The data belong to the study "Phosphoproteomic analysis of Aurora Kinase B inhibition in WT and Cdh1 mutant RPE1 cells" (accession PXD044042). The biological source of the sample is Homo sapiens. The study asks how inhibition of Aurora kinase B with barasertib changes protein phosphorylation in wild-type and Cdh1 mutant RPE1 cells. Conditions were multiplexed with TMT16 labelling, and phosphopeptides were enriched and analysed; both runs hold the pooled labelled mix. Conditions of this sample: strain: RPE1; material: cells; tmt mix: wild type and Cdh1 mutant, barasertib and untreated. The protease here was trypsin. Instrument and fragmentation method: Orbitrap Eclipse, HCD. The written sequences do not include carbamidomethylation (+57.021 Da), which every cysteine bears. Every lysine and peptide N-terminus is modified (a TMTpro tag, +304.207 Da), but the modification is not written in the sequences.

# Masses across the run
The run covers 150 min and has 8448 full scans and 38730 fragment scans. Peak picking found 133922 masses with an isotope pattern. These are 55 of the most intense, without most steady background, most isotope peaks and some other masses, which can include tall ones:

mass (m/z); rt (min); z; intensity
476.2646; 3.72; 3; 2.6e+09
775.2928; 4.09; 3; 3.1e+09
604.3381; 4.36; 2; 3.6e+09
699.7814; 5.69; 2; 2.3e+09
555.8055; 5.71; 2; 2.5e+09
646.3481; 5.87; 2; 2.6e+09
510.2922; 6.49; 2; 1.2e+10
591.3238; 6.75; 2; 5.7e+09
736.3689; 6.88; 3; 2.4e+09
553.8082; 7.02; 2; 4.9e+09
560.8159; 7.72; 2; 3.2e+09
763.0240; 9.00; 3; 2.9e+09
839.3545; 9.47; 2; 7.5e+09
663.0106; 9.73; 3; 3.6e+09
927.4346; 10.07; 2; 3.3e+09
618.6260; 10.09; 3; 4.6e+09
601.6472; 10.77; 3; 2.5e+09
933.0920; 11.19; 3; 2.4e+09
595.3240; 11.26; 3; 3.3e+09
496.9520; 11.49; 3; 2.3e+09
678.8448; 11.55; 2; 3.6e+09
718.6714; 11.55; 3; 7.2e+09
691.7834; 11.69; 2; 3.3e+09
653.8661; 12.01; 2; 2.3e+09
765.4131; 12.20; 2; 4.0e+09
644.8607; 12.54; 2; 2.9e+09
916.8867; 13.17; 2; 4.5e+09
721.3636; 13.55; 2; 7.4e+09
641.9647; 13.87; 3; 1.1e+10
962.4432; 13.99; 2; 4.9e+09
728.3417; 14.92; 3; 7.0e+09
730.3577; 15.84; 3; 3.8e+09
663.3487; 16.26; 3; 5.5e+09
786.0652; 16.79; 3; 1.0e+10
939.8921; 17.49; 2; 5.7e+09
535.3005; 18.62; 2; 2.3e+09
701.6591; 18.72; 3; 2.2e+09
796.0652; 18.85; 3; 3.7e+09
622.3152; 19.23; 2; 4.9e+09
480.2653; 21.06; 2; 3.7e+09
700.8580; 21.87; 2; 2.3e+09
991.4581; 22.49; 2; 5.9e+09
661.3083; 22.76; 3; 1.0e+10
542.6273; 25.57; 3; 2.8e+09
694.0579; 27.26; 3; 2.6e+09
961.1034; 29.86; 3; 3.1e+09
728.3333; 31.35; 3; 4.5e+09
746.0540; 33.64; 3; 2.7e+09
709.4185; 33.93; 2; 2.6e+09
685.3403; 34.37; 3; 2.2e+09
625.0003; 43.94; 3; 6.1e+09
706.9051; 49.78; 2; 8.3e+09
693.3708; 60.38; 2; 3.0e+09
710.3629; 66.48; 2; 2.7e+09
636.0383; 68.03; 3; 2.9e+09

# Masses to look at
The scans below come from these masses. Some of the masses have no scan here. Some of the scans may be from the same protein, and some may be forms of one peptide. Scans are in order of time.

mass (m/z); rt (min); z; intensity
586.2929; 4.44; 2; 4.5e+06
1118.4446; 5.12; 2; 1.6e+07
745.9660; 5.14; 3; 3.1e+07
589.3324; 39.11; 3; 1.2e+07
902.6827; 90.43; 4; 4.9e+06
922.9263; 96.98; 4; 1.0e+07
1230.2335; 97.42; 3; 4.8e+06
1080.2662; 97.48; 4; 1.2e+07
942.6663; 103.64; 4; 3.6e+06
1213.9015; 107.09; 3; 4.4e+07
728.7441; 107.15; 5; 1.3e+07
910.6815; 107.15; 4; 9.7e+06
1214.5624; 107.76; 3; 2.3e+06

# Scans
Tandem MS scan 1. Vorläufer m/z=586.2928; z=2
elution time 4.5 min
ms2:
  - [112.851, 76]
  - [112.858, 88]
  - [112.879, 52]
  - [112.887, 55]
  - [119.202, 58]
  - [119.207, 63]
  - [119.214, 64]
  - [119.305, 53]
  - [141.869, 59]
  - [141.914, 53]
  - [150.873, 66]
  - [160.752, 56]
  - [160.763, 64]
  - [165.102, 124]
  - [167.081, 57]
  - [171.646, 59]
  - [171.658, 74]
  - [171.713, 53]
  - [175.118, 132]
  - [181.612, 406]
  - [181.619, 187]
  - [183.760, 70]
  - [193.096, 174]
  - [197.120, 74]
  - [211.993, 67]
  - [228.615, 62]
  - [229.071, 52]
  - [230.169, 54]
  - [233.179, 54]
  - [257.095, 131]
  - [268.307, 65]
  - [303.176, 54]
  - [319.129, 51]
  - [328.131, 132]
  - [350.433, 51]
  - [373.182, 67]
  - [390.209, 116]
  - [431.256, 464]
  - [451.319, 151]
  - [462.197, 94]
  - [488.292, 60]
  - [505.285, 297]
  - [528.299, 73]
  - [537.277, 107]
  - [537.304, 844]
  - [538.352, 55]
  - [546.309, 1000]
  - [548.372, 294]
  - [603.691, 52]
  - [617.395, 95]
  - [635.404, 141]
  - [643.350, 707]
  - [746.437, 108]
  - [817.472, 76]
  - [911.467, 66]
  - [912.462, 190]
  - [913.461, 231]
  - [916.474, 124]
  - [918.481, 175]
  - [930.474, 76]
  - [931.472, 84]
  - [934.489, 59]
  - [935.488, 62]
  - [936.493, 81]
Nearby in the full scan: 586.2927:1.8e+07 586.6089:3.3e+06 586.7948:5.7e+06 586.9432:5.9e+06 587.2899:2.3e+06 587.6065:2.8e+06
Sequences that fit:
- GS(+79.97)PGVSQR | firm, 99%
Protein: TBC1 domain family member 1 (TBC1D1, Q86TI0)
Peaks accounted for: 537.30 [precursor-H3PO4^2]; 643.35 [y6]; 431.26 [b2-H3PO4]; 175.12 [y1]; 390.21 [y3]; 373.18 [y3-NH3]; 303.18 [y2]

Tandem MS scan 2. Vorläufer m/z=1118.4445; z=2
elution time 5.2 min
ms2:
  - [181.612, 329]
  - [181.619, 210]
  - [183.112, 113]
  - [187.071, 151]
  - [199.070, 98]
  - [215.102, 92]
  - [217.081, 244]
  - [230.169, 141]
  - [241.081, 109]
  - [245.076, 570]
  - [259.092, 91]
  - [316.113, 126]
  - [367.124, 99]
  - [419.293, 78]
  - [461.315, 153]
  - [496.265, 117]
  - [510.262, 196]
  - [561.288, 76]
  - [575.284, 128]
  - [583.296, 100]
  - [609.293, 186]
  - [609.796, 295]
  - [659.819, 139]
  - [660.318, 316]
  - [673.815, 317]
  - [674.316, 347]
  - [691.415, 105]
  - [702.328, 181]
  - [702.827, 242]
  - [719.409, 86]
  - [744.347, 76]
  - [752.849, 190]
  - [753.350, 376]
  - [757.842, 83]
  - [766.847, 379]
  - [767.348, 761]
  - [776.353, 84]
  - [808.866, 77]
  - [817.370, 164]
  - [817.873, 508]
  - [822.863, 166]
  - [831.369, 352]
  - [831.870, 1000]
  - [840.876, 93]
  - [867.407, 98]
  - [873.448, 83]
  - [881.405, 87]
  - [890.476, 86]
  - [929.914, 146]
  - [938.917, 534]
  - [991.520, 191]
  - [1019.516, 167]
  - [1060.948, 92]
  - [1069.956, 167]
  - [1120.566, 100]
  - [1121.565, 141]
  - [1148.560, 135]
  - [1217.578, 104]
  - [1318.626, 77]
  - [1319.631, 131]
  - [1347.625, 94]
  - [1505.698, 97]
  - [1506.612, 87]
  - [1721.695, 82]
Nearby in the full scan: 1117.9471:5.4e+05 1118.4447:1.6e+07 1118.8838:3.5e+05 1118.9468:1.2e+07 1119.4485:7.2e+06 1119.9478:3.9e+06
Sequences that fit:
- RGGGSGGGEES(+79.97)EGEEVDED | firm, 99%
Protein: Transcriptional regulator protein Pur-beta (PURB, Q96QR8)
Peaks accounted for: 245.08 [y2-H2O]; 766.85 [b14-H3PO4^2]; 831.37 [b15-H3PO4^2]; 674.32 [b12-H3PO4^2+i]; 673.82 [b12-H3PO4^2]; 702.83 [b13-H3PO4^2+i]; 510.26 [b9^2]; 991.52 [a9]; 609.29 [b11-H3PO4^2]; 702.33 [b13-H3PO4^2]; 1019.52 [b9]; 461.32 [b1]; 1148.56 [b10]; 316.11 [GEE internal]; 691.42 [a5]; 1217.58 [b11-H3PO4]; 1120.57 [a10]; 719.41 [b5]; 890.48 [b8]; 873.45 [b8-NH3]

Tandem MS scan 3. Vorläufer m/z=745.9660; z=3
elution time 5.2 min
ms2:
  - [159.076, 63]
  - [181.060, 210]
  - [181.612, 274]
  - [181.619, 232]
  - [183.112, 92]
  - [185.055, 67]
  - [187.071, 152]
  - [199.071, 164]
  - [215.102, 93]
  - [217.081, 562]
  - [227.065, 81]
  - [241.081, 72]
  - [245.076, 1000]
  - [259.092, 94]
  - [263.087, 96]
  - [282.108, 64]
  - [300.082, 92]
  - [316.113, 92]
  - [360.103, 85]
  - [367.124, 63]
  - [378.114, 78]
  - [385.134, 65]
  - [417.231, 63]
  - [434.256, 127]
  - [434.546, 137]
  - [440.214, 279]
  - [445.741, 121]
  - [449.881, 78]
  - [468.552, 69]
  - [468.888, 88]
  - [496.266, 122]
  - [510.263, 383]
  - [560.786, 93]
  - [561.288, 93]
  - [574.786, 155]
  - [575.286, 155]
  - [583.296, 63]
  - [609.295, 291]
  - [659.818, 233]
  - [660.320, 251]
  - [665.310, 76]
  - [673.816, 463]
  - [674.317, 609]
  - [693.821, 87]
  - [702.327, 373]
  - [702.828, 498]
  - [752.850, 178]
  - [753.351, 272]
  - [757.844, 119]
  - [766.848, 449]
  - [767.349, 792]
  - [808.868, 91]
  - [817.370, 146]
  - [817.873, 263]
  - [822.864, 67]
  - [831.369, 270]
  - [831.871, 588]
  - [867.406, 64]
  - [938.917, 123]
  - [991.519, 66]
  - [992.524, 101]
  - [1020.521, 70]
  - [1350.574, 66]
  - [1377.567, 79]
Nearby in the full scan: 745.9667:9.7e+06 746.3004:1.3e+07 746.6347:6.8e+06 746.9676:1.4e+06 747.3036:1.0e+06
Sequences that fit:
- RGGGSGGGEES(+79.97)EGEEVDED | firm, 99%
Protein: Transcriptional regulator protein Pur-beta (PURB, Q96QR8)
Peaks accounted for: 245.08 [y2-H2O]; 767.35 [b14-H3PO4^2+i]; 674.32 [b12-H3PO4^2+i]; 702.83 [b13-H3PO4^2+i]; 673.82 [b12-H3PO4^2]; 766.85 [b14-H3PO4^2]; 510.26 [b9^2]; 702.33 [b13-H3PO4^2]; 609.30 [b11-H3PO4^2]; 831.37 [b15-H3PO4^2]; 575.29 [b10^2+i]; 574.79 [b10^2]; 445.74 [b8^2]; 263.09 [y2]; 316.11 [GEE internal]; 360.10 [y3-H2O]; 378.11 [y3]; 417.23 [b7^2]

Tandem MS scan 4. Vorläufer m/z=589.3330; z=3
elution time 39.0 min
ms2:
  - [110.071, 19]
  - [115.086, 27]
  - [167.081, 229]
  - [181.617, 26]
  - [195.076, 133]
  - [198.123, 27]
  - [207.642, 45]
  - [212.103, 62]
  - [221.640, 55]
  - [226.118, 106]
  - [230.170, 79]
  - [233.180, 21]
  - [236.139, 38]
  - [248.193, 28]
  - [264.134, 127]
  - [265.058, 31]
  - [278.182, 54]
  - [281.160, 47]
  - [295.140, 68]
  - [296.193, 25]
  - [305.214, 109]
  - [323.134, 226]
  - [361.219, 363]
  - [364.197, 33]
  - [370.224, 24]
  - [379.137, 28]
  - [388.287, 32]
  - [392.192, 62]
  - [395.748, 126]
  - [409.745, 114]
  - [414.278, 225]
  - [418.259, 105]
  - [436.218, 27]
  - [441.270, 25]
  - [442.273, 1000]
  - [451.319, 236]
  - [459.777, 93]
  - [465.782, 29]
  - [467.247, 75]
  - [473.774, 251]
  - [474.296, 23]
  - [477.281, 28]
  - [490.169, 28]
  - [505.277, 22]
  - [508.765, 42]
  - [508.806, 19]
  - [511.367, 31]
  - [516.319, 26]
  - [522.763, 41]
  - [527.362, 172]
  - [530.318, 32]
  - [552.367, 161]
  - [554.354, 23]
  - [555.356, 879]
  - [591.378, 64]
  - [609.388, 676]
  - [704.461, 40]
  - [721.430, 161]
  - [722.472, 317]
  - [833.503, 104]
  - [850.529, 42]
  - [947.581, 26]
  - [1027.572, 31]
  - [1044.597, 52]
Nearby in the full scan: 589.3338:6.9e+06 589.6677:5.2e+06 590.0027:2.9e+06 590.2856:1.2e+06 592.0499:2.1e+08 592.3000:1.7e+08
Sequences that fit:
- HLPS(+79.97)PQLGTK | firm, 99%
Protein: Pleckstrin homology domain-containing family A member 4 (PLEKHA4, Q9H4M7)
Peaks accounted for: 442.27 [b1]; 555.36 [b2]; 609.39 [y3]; 361.22 [b4-H3PO4^2]; 722.47 [y4]; 473.77 [b6-H3PO4^2]; 451.32 [y1]; 414.28 [a1]; 527.36 [a2]; 552.37 [y2]; 721.43 [b4-H3PO4]; 409.75 [b5-H3PO4^2]; 305.21 [cleaved tag]; 226.12 [PQ internal]; 833.50 [y5-NH3]; 591.38 [y3-H2O]; 221.64 [b1^2]; 278.18 [b2^2]; 850.53 [y5]; 522.76 [b6^2]; 704.46 [y4-H2O]; 530.32 [b7-H3PO4^2]; 265.06 [PS(+79.97) internal]; 465.78 [y6-NH3^2]; 490.17 [PS(+79.97)PQ internal]; 198.12 [PQ-CO internal]; 947.58 [y6]; 296.19 [y3-H2O^2]; 474.30 [y6^2]; 110.07 [imm H]; 508.81 [y7-H3PO4^2]

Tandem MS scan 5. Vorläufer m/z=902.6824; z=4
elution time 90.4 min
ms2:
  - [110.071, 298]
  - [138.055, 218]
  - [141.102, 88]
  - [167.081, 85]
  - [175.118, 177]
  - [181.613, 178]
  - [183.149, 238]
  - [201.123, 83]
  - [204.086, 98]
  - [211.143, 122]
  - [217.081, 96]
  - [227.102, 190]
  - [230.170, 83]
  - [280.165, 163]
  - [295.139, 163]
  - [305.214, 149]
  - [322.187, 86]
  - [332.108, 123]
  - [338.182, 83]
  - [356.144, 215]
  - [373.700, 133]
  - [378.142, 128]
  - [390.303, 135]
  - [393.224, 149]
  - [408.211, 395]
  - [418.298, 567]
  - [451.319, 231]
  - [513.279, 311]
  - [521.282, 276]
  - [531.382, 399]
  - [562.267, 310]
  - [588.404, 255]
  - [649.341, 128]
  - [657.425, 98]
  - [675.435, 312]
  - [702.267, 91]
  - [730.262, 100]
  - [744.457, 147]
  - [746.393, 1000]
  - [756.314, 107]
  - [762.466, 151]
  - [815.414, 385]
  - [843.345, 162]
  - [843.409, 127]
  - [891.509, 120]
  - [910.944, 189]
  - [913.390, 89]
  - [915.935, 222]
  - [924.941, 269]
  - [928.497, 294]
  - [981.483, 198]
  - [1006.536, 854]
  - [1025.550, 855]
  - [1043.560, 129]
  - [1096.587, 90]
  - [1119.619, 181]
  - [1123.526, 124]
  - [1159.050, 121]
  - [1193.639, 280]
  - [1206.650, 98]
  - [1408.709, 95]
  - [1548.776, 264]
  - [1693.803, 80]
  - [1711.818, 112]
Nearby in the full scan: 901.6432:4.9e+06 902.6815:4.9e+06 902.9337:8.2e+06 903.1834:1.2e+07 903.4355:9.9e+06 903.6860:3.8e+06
Sequences that fit:
- LLGSSEDLSSDSESHLPEEPAPLS(+79.97)PQQAFR | firm, 99%
Protein: TBC1 domain family member 1 (TBC1D1, Q86TI0)
Peaks accounted for: 746.39 [y6]; 1025.55 [y9-H3PO4]; 1006.54 [b7]; 418.30 [b1]; 531.38 [b2]; 408.21 [y7-H3PO4^2]; 815.41 [y7-H3PO4]; 675.44 [b4]; 513.28 [y9-H3PO4^2]; 562.27 [y9^2]; 110.07 [imm H]; 928.50 [y8-H3PO4]; 1193.64 [y11-H3PO4]; 521.28 [y4]; 924.94 [b15^2]; 1548.78 [y14-H3PO4]; 588.40 [b3]; 183.15 [LP-CO internal]; 915.94 [b15-H2O^2]; 356.14 [PEE internal]; 981.48 [b16^2]; 227.10 [PE internal]; 1119.62 [b8]; 175.12 [y1]; 762.47 [b5]; 393.22 [y3]; 305.21 [cleaved tag]; 744.46 [b5-H2O]; 390.30 [a1]; 373.70 [y6^2]; 378.14 [PLS(+79.97) internal]; 649.34 [y5]; 1123.53 [y9]; 332.11 [SED internal]; 211.14 [LP internal]; 1159.05 [b19^2]; 891.51 [b6]; 1711.82 [b14]; 657.43 [b4-H2O]; 1206.65 [b9]; 217.08 [SE internal]; 1408.71 [b11]; 1096.59 [y10-H3PO4]; 913.39 [y7]; 322.19 [y2]; 201.12 [LS internal]; 338.18 [SHL internal]; 1693.80 [b14-H2O]

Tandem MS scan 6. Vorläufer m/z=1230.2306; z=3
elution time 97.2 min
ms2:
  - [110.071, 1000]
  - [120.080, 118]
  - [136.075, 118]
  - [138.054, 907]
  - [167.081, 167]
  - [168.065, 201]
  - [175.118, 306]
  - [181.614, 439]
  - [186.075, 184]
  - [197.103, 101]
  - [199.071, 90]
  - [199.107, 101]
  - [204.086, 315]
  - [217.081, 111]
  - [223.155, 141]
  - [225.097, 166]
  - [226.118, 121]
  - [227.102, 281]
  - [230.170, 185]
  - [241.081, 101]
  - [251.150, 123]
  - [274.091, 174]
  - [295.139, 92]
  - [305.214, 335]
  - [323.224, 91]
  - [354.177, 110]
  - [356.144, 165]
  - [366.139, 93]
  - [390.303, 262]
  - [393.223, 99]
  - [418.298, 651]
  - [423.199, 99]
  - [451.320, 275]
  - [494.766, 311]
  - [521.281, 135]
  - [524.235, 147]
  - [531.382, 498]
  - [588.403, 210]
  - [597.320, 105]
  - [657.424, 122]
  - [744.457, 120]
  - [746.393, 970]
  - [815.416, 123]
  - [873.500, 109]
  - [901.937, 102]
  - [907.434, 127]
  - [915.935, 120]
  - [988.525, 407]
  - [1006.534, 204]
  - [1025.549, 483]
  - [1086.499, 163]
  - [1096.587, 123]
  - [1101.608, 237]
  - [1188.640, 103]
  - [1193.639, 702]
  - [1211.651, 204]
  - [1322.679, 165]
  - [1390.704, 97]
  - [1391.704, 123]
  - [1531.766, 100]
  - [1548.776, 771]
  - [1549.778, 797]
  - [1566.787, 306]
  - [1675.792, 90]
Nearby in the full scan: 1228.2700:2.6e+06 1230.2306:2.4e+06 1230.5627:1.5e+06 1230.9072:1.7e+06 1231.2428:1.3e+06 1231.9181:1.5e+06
Sequences that fit:
- LLGS(+79.97)SEDLSSDSESHLPEEPAPLS(+79.97)PQQAFR at M+1 | tentative, 50%
- LLGSS(+79.97)EDLSSDSESHLPEEPAPLS(+79.97)PQQAFR at M+1 | tentative, 45%
Too few site-determining ions to place the modification firmly.
Protein: TBC1 domain family member 1 (TBC1D1, Q86TI0)
Peaks accounted for under the best match: 110.07 [imm H]; 746.39 [y6]; 1549.78 [y14-H3PO4+i]; 1548.78 [y14-H3PO4]; 1193.64 [y11-H3PO4]; 418.30 [b1]; 531.38 [b2]; 1025.55 [y9-H3PO4]; 988.53 [b7-H3PO4]; 305.21 [cleaved tag]; 175.12 [y1]; 227.10 [PE internal]; 390.30 [a1]; 1101.61 [b8-H3PO4]; 588.40 [b3]; 225.10 [SH internal]; 356.14 [PEE internal]; 1322.68 [y12-H3PO4]; 1086.50 [b7]; 524.24 [PEEPA internal]; 223.16 [HL-CO internal]; 521.28 [y4]; 1096.59 [y10-H3PO4]; 251.15 [HL internal]; 815.42 [y7-H3PO4]; 1391.70 [b11-H3PO4+i]; 657.42 [b4-H3PO4]; 226.12 [PQ internal]; 744.46 [b5-H3PO4]; 915.94 [b15-H3PO4^2]; 120.08 [imm F]; 217.08 [SE internal]; 354.18 [PQQ internal]; 873.50 [b6-H3PO4]; 597.32 [y11-H3PO4^2]; 1188.64 [b9-H3PO4]; 199.11 [PE-CO internal]; 197.10 [SH-CO internal]; 393.22 [y3]; 1390.70 [b11-H3PO4]; 199.07 [SE-H2O internal]

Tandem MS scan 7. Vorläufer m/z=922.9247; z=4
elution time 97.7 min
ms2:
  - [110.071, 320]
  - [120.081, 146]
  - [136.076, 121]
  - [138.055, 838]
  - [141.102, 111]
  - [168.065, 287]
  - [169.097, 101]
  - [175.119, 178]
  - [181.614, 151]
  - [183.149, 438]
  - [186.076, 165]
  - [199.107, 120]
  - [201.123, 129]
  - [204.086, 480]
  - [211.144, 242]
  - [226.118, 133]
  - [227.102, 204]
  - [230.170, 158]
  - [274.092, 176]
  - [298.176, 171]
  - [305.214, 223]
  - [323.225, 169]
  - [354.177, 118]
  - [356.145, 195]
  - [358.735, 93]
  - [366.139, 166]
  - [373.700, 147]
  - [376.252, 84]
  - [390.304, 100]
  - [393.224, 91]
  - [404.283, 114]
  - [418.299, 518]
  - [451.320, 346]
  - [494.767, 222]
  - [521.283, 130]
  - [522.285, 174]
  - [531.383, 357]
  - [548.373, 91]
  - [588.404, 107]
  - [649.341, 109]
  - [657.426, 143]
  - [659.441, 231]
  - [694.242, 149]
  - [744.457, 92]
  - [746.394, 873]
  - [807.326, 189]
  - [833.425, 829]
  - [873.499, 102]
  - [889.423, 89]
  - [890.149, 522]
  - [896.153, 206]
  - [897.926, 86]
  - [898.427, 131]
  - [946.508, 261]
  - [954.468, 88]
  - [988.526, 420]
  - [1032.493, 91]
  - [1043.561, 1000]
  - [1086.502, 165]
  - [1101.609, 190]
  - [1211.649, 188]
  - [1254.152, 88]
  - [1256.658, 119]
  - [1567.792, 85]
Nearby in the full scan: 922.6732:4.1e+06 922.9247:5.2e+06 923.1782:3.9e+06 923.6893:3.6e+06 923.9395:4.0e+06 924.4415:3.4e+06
Sequences that fit:
- LLGS(+79.97)SEDLSS(+79.97)DSESHLPEEPAPLSPQQAFR at M+1 | speculative, 20%
- LLGS(+79.97)SEDLSSDS(+79.97)ESHLPEEPAPLSPQQAFR at M+1 | speculative, 20%
- LLGS(+79.97)SEDLSSDSES(+79.97)HLPEEPAPLSPQQAFR at M+1 | speculative, 20%
- LLGS(+79.97)SEDLS(+79.97)SDSESHLPEEPAPLSPQQAFR at M+1 | speculative, 10%
- another sequence or form | speculative, 30%
Too few site-determining ions to place the modification firmly.
Protein: TBC1 domain family member 1 (TBC1D1, Q86TI0), if the peptide is right
Peaks accounted for under the best match: 1043.56 [y9]; 746.39 [y6]; 833.43 [y7]; 418.30 [b1]; 183.15 [LP-CO internal]; 988.53 [b7-H3PO4]; 531.38 [b2]; 110.07 [imm H]; 946.51 [y8]; 211.14 [LP internal]; 305.21 [cleaved tag]; 227.10 [PE internal]; 356.15 [PEE internal]; 1101.61 [b8-H3PO4]; 1211.65 [y11]; 175.12 [y1]; 522.29 [y9^2]; 298.18 [PLS internal]; 1086.50 [b7]; 373.70 [y6^2]; 120.08 [imm F]; 657.43 [b4-H3PO4]; 226.12 [PQ internal]; 521.28 [y4]; 201.12 [LS internal]; 199.11 [PE-CO internal]; 354.18 [PQQ internal]; 141.10 [PA-CO internal]; 649.34 [y5]; 588.40 [b3]; 873.50 [b6-H3PO4]; 169.10 [PA internal]; 390.30 [a1]; 744.46 [b5-H3PO4]; 393.22 [y3]

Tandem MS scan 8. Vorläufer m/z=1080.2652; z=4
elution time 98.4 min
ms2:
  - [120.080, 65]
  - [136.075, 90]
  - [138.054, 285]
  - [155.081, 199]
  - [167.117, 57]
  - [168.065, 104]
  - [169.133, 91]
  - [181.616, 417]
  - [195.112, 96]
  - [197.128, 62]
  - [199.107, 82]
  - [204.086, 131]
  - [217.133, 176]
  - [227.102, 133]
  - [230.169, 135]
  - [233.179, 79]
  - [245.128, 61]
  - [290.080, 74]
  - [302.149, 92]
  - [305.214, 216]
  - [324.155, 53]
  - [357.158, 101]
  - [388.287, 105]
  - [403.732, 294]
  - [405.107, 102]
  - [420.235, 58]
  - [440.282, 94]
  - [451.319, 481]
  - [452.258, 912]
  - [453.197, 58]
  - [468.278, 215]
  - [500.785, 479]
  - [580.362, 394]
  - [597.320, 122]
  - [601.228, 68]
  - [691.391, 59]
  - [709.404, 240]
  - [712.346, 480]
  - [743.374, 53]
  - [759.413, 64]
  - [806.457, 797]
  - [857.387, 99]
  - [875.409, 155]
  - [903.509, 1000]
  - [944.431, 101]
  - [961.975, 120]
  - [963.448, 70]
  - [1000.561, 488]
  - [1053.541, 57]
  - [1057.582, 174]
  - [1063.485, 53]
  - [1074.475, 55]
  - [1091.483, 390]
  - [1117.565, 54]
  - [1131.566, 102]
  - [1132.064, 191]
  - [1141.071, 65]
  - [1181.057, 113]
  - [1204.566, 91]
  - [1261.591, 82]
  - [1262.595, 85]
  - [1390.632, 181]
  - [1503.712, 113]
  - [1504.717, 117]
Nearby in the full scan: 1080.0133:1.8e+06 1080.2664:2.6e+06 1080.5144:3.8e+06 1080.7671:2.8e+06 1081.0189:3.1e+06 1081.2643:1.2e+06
Sequences that fit:
- YEDYSELGELPPRS(+79.97)PLEPVCEDGPFGPPPEEK | firm, 99%
Protein: TBC1 domain family member 1 (TBC1D1, Q86TI0)
Peaks accounted for: 903.51 [y5]; 452.26 [y5^2]; 806.46 [y4]; 1000.56 [y6]; 451.32 [y1]; 712.35 [b3]; 500.79 [y6^2]; 580.36 [y2]; 1091.48 [b6]; 403.73 [y4^2]; 709.40 [y3]; 305.21 [cleaved tag]; 468.28 [b1]; 155.08 [GP internal]; 1132.06 [b17-H3PO4^2+i]; 1390.63 [b9]; 217.13 [PF-CO internal]; 1057.58 [y7]; 875.41 [b4]; 227.10 [EP internal]; 597.32 [b2]; 961.98 [b14-H3PO4^2]; 1504.72 [b10+i]; 1503.71 [b10]; 1131.57 [b17-H3PO4^2]; 405.11 [CED internal]; 357.16 [PVC internal]; 944.43 [b5-H2O]; 195.11 [PP internal]; 440.28 [a1]; 302.15 [GPF internal]; 169.13 [PV-CO internal]; 1204.57 [b7]; 136.08 [imm Y]; 1262.60 [b8+i]; 1261.59 [b8]; 199.11 [EP-CO internal]; 290.08 [CE internal]; 963.45 [y31^4]; 601.23 [PVCED internal]; 120.08 [imm F]; 197.13 [PV internal]; 245.13 [PF internal]; 691.39 [y3-H2O]; 453.20 [PPEE internal]; 167.12 [PP-CO internal]; 1063.49 [a6]; 324.16 [PPE internal]

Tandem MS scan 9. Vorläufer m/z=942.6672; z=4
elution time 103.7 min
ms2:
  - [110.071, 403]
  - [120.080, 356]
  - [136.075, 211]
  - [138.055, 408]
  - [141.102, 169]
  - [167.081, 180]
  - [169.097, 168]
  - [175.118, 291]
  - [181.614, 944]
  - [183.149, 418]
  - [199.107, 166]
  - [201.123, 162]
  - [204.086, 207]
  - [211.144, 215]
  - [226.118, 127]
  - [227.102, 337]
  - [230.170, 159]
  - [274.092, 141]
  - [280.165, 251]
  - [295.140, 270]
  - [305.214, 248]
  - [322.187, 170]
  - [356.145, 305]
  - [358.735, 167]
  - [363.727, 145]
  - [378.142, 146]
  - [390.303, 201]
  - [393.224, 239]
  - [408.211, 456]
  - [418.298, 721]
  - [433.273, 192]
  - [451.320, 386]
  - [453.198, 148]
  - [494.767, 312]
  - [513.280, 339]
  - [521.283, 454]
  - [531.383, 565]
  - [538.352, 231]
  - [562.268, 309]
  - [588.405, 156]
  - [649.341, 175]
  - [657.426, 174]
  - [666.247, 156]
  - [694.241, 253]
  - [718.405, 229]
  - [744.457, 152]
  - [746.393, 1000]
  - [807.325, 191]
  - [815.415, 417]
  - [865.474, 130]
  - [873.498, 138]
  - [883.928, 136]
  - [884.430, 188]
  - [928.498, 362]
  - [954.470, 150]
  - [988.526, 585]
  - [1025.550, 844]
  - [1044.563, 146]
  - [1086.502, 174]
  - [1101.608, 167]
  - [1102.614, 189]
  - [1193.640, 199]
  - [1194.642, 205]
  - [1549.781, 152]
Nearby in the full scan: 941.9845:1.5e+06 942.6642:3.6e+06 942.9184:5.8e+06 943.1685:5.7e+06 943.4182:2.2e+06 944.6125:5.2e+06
Sequences that fit:
- LLGS(+79.97)SEDLSSDSES(+79.97)HLPEEPAPLS(+79.97)PQQAFR | speculative, 20%
- LLGS(+79.97)SEDLSSDS(+79.97)ESHLPEEPAPLS(+79.97)PQQAFR | speculative, 20%
- LLGS(+79.97)SEDLSS(+79.97)DSESHLPEEPAPLS(+79.97)PQQAFR | speculative, 20%
- LLGS(+79.97)SEDLS(+79.97)SDSESHLPEEPAPLS(+79.97)PQQAFR | speculative, 10%
- another sequence or form | speculative, 30%
Too few site-determining ions to place the modification firmly.
Protein: TBC1 domain family member 1 (TBC1D1, Q86TI0), if the peptide is right
Peaks accounted for under the best match: 746.39 [y6]; 1025.55 [y9-H3PO4]; 418.30 [b1]; 988.53 [b7-H3PO4]; 531.38 [b2]; 408.21 [y7-H3PO4^2]; 521.28 [y4]; 183.15 [LP-CO internal]; 815.42 [y7-H3PO4]; 110.07 [imm H]; 928.50 [y8-H3PO4]; 120.08 [imm F]; 513.28 [y9-H3PO4^2]; 227.10 [PE internal]; 562.27 [y9^2]; 356.15 [PEE internal]; 175.12 [y1]; 305.21 [cleaved tag]; 393.22 [y3]; 211.14 [LP internal]; 1194.64 [y11-H3PO4+i]; 390.30 [a1]; 1193.64 [y11-H3PO4]; 1102.61 [b8-H3PO4+i]; 649.34 [y5]; 1086.50 [b7]; 657.43 [b4-H3PO4]; 322.19 [y2]; 141.10 [PA-CO internal]; 169.10 [PA internal]; 1101.61 [b8-H3PO4]; 199.11 [PE-CO internal]; 201.12 [LS internal]; 588.41 [b3]; 744.46 [b5-H3PO4]; 453.20 [PEEP internal]; 378.14 [PLS(+79.97) internal]; 873.50 [b6-H3PO4]; 226.12 [PQ internal]

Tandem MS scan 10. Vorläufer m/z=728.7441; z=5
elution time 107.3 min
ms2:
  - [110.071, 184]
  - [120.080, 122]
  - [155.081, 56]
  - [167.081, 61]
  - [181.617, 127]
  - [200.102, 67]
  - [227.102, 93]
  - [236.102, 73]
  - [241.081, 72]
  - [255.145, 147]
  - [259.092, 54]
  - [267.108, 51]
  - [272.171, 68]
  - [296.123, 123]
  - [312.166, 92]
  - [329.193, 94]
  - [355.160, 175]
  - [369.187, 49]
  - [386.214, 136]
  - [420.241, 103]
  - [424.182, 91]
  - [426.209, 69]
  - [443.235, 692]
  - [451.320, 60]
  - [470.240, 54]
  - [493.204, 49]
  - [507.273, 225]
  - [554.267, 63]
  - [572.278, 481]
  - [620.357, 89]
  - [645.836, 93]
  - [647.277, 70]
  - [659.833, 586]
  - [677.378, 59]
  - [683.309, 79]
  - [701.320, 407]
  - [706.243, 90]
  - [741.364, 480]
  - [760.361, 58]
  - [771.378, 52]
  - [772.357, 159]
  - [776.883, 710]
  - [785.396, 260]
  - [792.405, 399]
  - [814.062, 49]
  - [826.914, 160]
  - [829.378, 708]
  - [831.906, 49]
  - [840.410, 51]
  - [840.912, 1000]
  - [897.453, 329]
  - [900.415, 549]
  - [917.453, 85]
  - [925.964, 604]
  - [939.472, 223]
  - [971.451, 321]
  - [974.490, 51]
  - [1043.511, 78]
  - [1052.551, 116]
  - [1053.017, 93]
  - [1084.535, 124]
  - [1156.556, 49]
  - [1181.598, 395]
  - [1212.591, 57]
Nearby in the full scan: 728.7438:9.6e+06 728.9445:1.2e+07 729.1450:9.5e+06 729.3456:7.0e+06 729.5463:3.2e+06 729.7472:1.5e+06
Sequences that fit:
- DSLGDFIEHYAQLGPSS(+79.97)PEQLAAGAEEGGGPR | good, 85%
- DSLGDFIEHYAQLGPS(+79.97)SPEQLAAGAEEGGGPR | speculative, 15%
Too few site-determining ions to place the modification firmly.
Protein: Transcriptional regulator protein Pur-beta (PURB, Q96QR8)
Peaks accounted for under the best match: 840.91 [b12^2]; 776.88 [b11^2]; 829.38 [y9]; 443.24 [y5]; 925.96 [b14^2]; 659.83 [b9^2]; 900.42 [y10]; 572.28 [y6]; 741.36 [b10^2]; 701.32 [y7]; 792.41 [b5]; 1181.60 [b8]; 897.45 [b13^2]; 971.45 [y11]; 507.27 [b2]; 939.47 [b6]; 110.07 [imm H]; 355.16 [PEQ internal]; 772.36 [y8]; 255.15 [y2-NH3]; 386.21 [y4]; 1084.54 [y12]; 120.08 [imm F]; 1052.55 [b7]; 420.24 [b1]; 329.19 [y3]; 227.10 [PE internal]; 312.17 [y3-NH3]; 706.24 [PSS(+79.97)PEQ internal]; 620.36 [b3]; 917.45 [b14-NH3^2]; 683.31 [y7-H2O]; 241.08 [EE-H2O internal]; 426.21 [y5-NH3]; 272.17 [y2]; 200.10 [AQ internal]; 554.27 [y6-H2O]; 677.38 [b4]; 1212.59 [y13]; 155.08 [GP internal]; 259.09 [EE internal]; 267.11 [EH internal]; 974.49 [b15^2]; 831.91 [b12-H2O^2]; 369.19 [y4-NH3]

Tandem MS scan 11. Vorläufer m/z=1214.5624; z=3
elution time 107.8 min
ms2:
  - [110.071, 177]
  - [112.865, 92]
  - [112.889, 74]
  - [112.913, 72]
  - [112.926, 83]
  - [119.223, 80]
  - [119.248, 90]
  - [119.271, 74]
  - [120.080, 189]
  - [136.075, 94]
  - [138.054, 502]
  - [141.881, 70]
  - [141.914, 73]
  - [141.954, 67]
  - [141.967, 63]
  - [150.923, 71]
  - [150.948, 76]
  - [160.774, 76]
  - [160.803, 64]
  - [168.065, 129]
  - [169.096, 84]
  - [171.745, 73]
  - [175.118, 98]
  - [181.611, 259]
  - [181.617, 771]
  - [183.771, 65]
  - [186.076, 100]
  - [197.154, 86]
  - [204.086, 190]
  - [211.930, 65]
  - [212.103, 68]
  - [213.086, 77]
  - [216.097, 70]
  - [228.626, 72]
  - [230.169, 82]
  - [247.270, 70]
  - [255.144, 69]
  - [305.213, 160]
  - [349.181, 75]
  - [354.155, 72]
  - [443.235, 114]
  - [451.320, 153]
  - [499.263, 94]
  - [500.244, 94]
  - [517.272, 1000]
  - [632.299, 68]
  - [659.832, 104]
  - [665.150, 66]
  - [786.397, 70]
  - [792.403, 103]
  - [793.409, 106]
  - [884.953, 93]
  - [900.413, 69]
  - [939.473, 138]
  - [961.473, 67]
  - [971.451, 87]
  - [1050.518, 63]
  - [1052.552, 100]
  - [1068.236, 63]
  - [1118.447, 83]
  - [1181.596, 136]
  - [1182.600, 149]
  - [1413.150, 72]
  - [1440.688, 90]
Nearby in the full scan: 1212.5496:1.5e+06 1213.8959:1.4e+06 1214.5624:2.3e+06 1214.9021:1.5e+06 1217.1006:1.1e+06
Sequences that fit:
- DSLGDFIEHY(+79.97)AQ(+0.98)LGPSSPEQLAAGAEEGGGPR at M+1 | tentative, 40%
- DSLGDFIEHY(+79.97)AQLGPSSPEQ(+0.98)LAAGAEEGGGPR at M+1 | tentative, 40%
- DSLGDFIEHY(+79.97)AQLGPSSPEQLAAGAEEGGGPR at M+2 | speculative, 5%
- another sequence or form | speculative, 15%
Deamidation and a 13C precursor both add about 1 Da.
Protein: Transcriptional regulator protein Pur-beta (PURB, Q96QR8)
Peaks accounted for under the best match: 120.08 [imm F]; 110.07 [imm H]; 305.21 [cleaved tag]; 1182.60 [b8+i]; 939.47 [b6]; 1181.60 [b8]; 443.24 [y5]; 793.41 [b5+i]; 659.83 [b9^2]; 792.40 [b5]; 1052.55 [b7]; 175.12 [y1]; 136.08 [imm Y]; 971.45 [y11]; 900.41 [y10]; 255.14 [y2-NH3]

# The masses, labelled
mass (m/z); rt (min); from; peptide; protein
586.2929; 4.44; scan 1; GS(+79.97)PGVSQR; TBC1D1
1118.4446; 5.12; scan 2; RGGGSGGGEES(+79.97)EGEEVDED; PURB
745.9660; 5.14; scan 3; RGGGSGGGEES(+79.97)EGEEVDED; PURB
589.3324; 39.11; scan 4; HLPS(+79.97)PQLGTK; PLEKHA4
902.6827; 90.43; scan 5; LLGSSEDLSSDSESHLPEEPAPLS(+79.97)PQQAFR; TBC1D1
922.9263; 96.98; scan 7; LLGS(+79.97)SEDLSS(+79.97)DSESHLPEEPAPLSPQQAFR at M+1 (only a guess); TBC1D1, if the peptide is right
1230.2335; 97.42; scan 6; LLGS(+79.97)SEDLSSDSESHLPEEPAPLS(+79.97)PQQAFR at M+1 (site uncertain); TBC1D1
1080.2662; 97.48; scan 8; YEDYSELGELPPRS(+79.97)PLEPVCEDGPFGPPPEEK; TBC1D1
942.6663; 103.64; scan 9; LLGS(+79.97)SEDLSSDSES(+79.97)HLPEEPAPLS(+79.97)PQQAFR (only a guess); TBC1D1, if the peptide is right
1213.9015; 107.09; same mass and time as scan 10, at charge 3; DSLGDFIEHYAQLGPSS(+79.97)PEQLAAGAEEGGGPR (site uncertain); PURB
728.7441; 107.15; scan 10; DSLGDFIEHYAQLGPSS(+79.97)PEQLAAGAEEGGGPR (site uncertain); PURB
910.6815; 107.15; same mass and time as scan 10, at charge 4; DSLGDFIEHYAQLGPSS(+79.97)PEQLAAGAEEGGGPR (site uncertain); PURB
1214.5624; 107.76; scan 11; DSLGDFIEHY(+79.97)AQ(+0.98)LGPSSPEQLAAGAEEGGGPR at M+1 (uncertain); PURB

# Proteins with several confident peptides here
- Scans 1, 5, 6 and 8: 3 peptides of TBC1 domain family member 1 (TBC1D1, Q86TI0). These scans cover residues 562-591, 613-620 and 682-713 of its 1168 residues. Scans 7 and 9 may belong here too.
- Scans 2, 3, 10 and 11: 2 peptides of Transcriptional regulator protein Pur-beta (PURB, Q96QR8). These scans cover residues 85-116 and 294-312 of its 312 residues.